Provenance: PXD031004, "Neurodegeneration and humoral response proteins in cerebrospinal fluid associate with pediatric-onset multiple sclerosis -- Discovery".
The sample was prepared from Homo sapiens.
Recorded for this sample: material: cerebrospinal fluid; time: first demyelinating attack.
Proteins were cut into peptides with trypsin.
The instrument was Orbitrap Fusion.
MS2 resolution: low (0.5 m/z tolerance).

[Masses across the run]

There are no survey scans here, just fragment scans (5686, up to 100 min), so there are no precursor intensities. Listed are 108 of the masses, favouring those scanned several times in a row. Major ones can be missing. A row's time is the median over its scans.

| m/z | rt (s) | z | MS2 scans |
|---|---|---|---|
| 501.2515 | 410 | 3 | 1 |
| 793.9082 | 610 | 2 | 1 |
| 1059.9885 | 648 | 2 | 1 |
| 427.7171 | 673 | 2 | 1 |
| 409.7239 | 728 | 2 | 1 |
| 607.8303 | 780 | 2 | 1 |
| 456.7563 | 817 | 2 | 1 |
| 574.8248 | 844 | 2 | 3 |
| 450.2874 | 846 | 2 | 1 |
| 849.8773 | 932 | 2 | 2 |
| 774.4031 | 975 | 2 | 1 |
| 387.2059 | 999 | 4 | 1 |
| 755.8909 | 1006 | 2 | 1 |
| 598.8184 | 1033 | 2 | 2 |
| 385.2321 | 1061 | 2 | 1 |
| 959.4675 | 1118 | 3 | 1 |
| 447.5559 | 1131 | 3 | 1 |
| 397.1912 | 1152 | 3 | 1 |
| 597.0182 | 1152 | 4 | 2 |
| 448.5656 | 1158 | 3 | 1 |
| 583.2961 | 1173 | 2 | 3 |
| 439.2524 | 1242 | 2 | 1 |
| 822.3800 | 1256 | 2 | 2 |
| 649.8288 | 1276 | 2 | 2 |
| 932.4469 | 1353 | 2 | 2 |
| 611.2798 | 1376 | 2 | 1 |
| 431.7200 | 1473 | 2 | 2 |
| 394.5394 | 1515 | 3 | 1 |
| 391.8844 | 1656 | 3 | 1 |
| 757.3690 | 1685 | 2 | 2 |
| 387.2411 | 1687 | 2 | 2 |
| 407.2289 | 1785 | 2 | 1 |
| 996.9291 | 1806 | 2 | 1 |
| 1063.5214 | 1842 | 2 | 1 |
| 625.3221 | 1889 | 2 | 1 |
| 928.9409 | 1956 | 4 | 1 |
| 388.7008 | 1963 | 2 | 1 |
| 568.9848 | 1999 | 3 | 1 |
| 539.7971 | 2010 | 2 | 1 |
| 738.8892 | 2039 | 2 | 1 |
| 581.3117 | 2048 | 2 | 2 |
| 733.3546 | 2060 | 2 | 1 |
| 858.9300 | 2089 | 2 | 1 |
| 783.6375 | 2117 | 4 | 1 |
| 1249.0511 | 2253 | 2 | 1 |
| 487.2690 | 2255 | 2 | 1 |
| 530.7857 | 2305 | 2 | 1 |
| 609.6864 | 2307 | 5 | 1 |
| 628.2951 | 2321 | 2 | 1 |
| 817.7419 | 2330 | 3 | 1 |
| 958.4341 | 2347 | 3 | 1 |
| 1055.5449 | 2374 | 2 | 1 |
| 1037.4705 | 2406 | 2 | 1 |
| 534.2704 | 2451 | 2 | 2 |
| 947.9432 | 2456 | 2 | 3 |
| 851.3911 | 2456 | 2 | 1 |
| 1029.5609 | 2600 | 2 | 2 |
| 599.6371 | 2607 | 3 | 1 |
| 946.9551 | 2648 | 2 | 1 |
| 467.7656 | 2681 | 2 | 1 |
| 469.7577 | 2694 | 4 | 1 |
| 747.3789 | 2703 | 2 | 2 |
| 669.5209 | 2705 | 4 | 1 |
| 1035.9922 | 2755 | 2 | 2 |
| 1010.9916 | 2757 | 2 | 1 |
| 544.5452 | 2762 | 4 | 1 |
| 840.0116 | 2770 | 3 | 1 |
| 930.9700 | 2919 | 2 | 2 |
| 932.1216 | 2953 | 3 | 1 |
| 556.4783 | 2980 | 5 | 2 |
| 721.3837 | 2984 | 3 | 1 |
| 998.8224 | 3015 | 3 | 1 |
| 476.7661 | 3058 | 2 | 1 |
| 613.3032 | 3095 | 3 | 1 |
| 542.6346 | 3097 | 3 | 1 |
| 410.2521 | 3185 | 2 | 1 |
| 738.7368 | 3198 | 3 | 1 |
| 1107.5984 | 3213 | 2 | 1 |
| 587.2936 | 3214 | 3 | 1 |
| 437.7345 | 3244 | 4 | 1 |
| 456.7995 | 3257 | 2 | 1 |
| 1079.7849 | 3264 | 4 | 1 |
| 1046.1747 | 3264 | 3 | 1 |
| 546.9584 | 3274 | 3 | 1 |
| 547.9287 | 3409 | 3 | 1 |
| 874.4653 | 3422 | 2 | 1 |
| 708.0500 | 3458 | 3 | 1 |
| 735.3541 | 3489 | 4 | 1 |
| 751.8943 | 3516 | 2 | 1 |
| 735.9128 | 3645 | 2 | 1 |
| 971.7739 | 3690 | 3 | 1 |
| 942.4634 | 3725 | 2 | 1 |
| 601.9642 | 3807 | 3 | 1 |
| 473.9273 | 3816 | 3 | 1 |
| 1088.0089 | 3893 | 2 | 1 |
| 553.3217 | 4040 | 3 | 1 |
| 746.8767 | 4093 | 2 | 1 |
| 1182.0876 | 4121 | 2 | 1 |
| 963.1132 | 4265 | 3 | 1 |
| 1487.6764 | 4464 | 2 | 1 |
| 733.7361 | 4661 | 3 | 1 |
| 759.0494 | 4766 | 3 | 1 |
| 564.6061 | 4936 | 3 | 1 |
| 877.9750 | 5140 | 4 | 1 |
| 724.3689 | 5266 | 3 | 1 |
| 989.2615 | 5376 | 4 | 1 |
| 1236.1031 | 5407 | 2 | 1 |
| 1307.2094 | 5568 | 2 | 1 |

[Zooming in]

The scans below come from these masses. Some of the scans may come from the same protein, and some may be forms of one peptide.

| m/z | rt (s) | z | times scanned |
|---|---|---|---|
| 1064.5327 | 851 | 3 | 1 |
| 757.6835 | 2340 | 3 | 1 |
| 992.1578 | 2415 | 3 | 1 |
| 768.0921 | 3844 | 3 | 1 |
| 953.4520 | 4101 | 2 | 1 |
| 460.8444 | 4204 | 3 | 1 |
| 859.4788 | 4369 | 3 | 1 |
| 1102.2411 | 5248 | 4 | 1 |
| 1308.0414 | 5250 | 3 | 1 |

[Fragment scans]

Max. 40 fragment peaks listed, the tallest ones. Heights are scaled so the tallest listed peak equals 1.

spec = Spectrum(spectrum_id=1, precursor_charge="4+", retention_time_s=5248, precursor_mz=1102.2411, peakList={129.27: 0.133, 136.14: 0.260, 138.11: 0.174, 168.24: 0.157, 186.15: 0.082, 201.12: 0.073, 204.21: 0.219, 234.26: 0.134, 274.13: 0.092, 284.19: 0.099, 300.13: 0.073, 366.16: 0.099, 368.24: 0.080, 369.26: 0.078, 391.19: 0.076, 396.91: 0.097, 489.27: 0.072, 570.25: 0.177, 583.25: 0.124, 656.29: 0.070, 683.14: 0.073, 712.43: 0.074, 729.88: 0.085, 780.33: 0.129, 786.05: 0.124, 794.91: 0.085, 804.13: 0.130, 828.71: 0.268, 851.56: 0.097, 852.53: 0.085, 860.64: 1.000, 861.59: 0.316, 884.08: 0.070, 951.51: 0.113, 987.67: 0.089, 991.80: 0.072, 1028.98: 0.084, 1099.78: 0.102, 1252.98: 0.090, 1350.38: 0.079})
Suggested sequence: GFYPSDIAVEWESSGQPENNYNTTPPM(+15.99)LDSDGSFFLYSK
Estimated confidence: tentative
Competing matches: none
Fragment annotation:
y2 234.26
y3 396.91
y15(2+) 860.64
y19(2+) 1099.78
b3 368.24
b7 780.33
b8 851.56
imm(Y) 136.14

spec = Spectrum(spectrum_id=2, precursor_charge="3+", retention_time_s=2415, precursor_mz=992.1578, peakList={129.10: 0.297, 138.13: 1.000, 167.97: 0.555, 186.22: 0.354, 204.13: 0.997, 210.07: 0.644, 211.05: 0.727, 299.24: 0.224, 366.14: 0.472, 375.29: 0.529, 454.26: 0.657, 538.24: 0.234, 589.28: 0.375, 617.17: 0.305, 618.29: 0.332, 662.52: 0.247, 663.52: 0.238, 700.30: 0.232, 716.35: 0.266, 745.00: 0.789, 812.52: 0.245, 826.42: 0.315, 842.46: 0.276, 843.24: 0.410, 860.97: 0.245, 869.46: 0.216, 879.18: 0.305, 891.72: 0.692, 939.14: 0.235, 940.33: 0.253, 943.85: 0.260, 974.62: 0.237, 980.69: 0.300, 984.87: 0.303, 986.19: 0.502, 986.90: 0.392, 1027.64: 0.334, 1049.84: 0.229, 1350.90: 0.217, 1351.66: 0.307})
Suggested sequence: C(+57.02)PFPSRPDNGFVNYPAKPTLYYKDK
Estimated confidence: good
Competing matches: none
Fragment annotation:
y5 716.35
y8 1027.64
y11(2+) 662.52
y24(3+) 939.14
b5 589.28
b7 842.46
b13(2+) 745.00
b14(2+) 826.42
b17(2+) 974.62
y1-H2O 129.10
y6-NH3 812.52
b8-NH3 940.33
b24(3+) or y16-H2O(2+) 943.85
parent-H2O(3+) 986.19

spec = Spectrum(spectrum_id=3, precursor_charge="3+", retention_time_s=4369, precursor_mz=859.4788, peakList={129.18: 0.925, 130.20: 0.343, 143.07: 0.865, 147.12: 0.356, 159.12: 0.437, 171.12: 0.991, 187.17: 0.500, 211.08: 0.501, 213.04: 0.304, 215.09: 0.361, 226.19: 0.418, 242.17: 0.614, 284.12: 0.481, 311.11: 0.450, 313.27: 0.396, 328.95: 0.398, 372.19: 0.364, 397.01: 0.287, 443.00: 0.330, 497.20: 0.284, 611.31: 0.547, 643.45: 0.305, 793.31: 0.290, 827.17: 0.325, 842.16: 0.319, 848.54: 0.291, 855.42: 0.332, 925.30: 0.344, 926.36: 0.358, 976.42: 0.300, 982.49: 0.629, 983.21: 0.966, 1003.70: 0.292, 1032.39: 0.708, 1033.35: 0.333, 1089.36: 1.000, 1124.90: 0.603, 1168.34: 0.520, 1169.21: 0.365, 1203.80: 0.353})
Suggested sequence: GLASANVDFAFSLYKHLVALSPKK
Estimated confidence: firm
Competing matches: none
Fragment annotation:
y1 147.12
y3 372.19
y6 643.45
y16(2+) 925.30
y17(2+) 982.49
y18(2+) 1032.39
y19(2+) 1089.36
y20(2+) 1124.90
y21(2+) 1168.34
y22(2+) 1203.80
b2 171.12
b3 242.17
b15(2+) 793.31
b6-NH3 497.20
a2 143.07

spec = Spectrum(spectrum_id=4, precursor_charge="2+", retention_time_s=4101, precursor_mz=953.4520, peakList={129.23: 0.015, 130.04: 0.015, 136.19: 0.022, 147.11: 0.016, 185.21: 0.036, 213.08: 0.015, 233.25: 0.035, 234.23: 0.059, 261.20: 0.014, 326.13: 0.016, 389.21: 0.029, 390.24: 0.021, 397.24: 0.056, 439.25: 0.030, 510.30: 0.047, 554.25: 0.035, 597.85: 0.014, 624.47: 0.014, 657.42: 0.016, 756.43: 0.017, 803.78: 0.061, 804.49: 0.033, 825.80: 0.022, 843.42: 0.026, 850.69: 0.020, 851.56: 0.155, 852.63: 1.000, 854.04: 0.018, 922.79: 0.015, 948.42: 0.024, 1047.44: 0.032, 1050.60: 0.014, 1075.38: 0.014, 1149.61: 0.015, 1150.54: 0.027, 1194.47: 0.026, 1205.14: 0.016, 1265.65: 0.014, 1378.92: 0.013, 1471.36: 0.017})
Suggested sequence: TTPPMLDSDGSFFLYSK
Estimated confidence: firm
Competing matches: none
Fragment annotation:
y1 147.11
y2 234.23
y5 657.42
y6 804.49
y8 948.42
y10 1150.54
y14(2+) 803.78
y15(2+) 852.63
b7 756.43
b8 843.42
b2-H2O 185.21
imm(Y) 136.19

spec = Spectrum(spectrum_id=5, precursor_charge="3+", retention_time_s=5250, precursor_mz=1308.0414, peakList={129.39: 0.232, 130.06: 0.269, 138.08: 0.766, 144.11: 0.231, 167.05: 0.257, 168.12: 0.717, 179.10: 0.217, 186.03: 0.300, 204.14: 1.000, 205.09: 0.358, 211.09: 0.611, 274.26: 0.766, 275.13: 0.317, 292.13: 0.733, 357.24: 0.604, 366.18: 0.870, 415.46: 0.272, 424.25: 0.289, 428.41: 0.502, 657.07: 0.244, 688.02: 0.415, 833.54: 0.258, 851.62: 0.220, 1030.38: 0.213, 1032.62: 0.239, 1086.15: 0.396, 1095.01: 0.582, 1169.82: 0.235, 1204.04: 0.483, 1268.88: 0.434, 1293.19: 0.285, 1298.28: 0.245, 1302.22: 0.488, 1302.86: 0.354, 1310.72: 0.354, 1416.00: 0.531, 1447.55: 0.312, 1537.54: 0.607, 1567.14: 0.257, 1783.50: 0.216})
Suggested sequence: LSITGTYDLKSVLGQLGITKVFSNGADLSGVTEEAPLK
Estimated confidence: tentative
Competing matches: none
Fragment annotation:
y3 357.24
y3(2+) 179.10
y4 428.41
y10 1030.38
y28(2+) 1416.00
y35(3+) 1204.04
b4 415.46
b8 851.62
b21(2+) 1095.01
b24(2+) 1268.88
b35(2+) 1783.50
y1-NH3 130.06
b8-H2O 833.54
parent-H2O(3+) 1302.22

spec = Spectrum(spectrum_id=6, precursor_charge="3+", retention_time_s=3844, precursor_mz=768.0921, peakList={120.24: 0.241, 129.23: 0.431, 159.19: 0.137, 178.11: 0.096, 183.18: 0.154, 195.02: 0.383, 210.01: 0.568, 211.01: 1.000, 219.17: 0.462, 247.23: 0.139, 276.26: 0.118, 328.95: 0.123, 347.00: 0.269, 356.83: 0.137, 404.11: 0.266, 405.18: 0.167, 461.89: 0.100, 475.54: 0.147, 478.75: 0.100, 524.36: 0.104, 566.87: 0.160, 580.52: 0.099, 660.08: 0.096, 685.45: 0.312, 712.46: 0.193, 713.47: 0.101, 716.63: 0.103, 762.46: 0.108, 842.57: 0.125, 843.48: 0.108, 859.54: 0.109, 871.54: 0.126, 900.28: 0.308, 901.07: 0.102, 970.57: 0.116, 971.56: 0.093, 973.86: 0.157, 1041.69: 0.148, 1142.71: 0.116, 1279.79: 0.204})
Suggested sequence: GGMRKFIC(+57.02)PLTGLWPINTLK
Estimated confidence: good
Competing matches: none
Fragment annotation:
y6 685.45
y7 871.54
y9 1041.69
y10 1142.71
b9(2+) 524.36
b12(2+) 660.08
b13(2+) 716.63
y1-H2O 129.23
y4 or b8(2+) 475.54
imm(F) 120.24
imm(W) 159.19

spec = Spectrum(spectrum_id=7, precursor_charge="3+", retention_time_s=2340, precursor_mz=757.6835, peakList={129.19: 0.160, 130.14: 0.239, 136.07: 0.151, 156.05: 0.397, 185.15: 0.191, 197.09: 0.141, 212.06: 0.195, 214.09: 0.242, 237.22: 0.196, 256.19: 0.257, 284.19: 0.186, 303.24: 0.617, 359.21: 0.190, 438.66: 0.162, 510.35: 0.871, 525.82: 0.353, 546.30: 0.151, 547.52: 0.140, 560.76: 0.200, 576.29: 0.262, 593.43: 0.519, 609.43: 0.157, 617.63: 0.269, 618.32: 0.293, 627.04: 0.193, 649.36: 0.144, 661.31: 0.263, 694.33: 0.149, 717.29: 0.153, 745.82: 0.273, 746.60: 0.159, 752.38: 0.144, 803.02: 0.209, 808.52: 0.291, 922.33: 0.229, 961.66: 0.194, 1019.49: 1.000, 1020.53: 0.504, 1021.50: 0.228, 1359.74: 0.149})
Suggested sequence: GRPGPQPWCATTPNFDQDQR
Estimated confidence: firm
Competing matches: none
Fragment annotation:
y2 303.24
y4 546.30
y5 661.31
y6 808.52
y7 922.33
y8 1019.49
y8(2+) 510.35
y9(2+) 560.76
b2 214.09
b3(2+) 156.05
b6 593.43
b8(2+) 438.66
b10(2+) 525.82
b12(2+) 627.04
b2-NH3 197.09
b11(2+) or b6-NH3 576.29
y8 isotope 1020.53

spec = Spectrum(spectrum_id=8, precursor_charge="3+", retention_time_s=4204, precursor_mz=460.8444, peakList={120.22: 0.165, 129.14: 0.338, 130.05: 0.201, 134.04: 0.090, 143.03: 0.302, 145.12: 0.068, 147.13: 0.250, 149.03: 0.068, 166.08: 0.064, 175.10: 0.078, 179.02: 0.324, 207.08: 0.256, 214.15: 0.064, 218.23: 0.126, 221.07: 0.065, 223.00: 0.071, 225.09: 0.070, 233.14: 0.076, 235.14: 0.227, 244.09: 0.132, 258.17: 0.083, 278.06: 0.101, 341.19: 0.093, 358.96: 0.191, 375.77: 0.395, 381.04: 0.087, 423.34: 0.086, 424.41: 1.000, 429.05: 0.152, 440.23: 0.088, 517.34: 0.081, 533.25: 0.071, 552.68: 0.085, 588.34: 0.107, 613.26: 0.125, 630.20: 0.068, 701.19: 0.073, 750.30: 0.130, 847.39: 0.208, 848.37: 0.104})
Suggested sequence: EEC(+57.02)SPNMDAGDR
Estimated confidence: good
Competing matches: none
Fragment annotation:
y1 175.10
y5 533.25
b6(2+) 358.96
b7(2+) 424.41
y10-H2O(2+) 552.68

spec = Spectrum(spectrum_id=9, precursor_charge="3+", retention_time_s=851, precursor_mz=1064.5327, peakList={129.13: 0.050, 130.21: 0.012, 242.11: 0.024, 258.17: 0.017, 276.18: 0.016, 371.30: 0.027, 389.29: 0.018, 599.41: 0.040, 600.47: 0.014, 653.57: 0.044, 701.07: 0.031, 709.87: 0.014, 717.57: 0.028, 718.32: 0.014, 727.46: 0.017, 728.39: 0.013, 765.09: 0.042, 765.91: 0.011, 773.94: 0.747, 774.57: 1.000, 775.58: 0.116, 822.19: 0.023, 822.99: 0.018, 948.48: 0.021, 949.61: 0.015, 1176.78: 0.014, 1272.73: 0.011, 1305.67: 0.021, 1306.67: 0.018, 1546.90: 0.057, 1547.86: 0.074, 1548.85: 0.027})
Suggested sequence: DMIDLEANFEKIENELKEINTNQEALK
Estimated confidence: fair
Competing matches: none
Fragment annotation:
y12(2+) 701.07
b6 717.57
b13(2+) 774.57
y1-H2O 129.13
y2-H2O 242.11

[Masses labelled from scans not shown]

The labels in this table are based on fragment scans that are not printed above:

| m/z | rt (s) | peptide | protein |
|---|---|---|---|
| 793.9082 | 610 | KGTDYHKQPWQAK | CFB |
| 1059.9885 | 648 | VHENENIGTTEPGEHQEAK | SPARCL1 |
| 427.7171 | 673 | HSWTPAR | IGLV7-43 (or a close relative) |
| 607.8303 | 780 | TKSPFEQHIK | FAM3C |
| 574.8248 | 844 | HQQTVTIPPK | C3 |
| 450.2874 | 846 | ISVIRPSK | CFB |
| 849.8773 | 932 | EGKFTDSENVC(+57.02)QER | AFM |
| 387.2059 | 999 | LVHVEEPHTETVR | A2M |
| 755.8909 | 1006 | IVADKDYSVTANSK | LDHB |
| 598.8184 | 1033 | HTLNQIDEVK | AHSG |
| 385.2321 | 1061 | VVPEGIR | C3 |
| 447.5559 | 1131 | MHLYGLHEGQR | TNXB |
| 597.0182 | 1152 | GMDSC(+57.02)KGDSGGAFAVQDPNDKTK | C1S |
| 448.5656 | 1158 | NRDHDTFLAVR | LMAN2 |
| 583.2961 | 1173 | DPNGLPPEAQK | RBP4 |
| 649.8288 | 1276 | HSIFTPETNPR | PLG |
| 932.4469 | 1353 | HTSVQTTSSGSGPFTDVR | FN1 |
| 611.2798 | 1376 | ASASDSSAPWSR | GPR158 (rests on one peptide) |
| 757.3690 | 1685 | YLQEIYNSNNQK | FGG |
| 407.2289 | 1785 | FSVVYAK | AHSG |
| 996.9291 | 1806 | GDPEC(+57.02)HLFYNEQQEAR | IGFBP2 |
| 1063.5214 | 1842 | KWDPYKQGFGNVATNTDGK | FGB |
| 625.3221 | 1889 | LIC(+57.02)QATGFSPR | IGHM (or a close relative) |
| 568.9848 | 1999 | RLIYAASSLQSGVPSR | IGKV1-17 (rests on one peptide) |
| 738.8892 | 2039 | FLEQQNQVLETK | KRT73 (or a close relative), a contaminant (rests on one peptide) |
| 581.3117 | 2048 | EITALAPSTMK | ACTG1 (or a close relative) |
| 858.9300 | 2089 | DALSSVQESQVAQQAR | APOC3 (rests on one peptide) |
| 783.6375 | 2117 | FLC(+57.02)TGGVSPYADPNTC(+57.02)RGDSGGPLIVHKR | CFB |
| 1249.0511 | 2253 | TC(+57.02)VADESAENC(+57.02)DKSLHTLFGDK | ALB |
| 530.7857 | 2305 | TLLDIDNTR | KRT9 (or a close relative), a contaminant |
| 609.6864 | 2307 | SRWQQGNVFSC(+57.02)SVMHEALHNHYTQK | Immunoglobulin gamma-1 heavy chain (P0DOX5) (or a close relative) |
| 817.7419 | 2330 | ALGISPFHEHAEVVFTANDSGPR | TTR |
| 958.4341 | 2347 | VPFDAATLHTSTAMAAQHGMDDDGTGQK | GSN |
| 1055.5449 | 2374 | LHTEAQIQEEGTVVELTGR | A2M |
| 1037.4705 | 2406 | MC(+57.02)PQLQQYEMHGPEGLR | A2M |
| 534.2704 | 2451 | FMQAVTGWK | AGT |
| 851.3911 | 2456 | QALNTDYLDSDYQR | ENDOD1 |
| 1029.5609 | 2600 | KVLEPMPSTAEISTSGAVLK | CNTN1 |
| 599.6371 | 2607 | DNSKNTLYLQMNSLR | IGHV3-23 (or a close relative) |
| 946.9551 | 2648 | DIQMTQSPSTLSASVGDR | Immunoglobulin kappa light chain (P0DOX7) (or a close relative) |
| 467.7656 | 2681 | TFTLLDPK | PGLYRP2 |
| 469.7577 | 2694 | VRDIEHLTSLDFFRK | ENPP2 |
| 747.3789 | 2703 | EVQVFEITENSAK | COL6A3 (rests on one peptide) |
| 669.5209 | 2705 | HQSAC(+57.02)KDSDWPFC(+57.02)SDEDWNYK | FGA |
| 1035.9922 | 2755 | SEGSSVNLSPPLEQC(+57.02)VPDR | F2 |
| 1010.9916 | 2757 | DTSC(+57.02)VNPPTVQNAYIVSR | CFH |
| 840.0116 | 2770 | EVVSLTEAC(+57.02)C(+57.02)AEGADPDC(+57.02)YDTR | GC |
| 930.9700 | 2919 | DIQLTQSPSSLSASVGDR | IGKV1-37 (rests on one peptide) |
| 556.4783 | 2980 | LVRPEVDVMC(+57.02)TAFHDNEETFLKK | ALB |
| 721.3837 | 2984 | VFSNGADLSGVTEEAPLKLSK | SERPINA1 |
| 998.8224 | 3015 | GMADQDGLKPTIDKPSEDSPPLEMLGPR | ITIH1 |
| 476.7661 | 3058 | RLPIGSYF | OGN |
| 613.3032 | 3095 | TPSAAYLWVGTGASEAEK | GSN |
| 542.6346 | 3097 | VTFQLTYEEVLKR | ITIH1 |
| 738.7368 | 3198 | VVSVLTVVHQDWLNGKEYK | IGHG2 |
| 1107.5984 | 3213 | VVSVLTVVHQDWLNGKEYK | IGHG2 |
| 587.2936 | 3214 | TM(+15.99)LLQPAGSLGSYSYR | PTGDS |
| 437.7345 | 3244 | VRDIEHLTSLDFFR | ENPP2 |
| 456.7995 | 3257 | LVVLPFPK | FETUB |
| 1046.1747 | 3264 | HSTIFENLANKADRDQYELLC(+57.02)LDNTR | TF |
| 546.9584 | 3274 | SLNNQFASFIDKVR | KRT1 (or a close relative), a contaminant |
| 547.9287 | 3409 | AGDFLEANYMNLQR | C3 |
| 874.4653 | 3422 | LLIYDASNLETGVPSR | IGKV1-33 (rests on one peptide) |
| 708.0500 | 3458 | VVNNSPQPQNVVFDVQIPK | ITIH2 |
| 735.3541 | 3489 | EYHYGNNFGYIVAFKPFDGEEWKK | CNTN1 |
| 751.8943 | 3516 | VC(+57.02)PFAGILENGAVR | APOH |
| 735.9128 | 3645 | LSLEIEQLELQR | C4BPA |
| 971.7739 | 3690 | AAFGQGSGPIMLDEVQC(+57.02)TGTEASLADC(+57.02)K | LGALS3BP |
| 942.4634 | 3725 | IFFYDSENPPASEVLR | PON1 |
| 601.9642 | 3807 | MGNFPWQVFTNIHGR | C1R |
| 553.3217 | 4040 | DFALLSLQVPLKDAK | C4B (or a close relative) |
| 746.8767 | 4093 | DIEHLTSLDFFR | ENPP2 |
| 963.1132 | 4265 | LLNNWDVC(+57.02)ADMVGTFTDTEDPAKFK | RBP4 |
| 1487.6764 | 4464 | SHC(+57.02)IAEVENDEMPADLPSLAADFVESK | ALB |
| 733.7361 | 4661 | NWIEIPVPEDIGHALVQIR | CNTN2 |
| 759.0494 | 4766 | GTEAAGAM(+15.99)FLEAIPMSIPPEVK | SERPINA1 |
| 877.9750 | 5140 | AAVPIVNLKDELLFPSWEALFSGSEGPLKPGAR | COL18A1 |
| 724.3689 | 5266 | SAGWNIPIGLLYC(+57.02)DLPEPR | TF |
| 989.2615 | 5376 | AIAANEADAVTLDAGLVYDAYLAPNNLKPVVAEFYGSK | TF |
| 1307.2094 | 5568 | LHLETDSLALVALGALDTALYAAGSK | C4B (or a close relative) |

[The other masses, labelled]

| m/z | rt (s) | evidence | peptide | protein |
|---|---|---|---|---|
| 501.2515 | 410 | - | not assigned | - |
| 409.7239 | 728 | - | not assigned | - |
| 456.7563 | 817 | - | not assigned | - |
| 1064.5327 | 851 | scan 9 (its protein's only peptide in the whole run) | DMIDLEANFEKIENELKEINTNQEALK (uncertain) | ATP6V0A1, if the peptide is right (rests on one peptide) |
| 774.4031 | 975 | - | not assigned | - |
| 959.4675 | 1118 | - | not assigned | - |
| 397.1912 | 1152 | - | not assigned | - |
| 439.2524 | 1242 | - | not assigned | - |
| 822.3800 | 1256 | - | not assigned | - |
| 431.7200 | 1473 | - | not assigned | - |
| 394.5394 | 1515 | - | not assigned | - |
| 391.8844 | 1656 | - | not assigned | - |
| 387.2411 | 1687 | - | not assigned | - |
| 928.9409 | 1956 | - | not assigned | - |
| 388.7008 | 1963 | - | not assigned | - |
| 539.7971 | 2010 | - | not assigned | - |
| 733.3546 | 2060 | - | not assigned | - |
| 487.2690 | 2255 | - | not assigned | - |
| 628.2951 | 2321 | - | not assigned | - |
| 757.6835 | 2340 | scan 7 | GRPGPQPWCATTPNFDQDQR | F12 |
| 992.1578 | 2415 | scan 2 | C(+57.02)PFPSRPDNGFVNYPAKPTLYYKDK | APOH |
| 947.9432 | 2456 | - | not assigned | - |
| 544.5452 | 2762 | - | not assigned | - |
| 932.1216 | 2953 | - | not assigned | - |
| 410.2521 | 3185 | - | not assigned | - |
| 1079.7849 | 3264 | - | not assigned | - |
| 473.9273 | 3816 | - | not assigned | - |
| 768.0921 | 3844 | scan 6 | GGMRKFIC(+57.02)PLTGLWPINTLK | APOH |
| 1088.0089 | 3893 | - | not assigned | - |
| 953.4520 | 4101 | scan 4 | TTPPMLDSDGSFFLYSK | IGHG3 (or a close relative) |
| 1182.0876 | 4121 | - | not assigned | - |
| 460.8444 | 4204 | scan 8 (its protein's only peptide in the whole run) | EEC(+57.02)SPNMDAGDR | RAB20 (rests on one peptide) |
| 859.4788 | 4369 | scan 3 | GLASANVDFAFSLYKHLVALSPKK | SERPINA6 |
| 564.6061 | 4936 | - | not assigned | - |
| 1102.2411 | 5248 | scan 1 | GFYPSDIAVEWESSGQPENNYNTTPPM(+15.99)LDSDGSFFLYSK (uncertain) | IGHG3, if the peptide is right |
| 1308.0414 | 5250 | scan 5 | LSITGTYDLKSVLGQLGITKVFSNGADLSGVTEEAPLK (uncertain) | SERPINA1, if the peptide is right |
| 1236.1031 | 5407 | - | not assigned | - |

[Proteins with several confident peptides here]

- Scans 2 and 6: 2 peptides of Beta-2-glycoprotein 1 (APOH, P02749). These scans cover residues 59-78 and 205-229 of its 345 residues.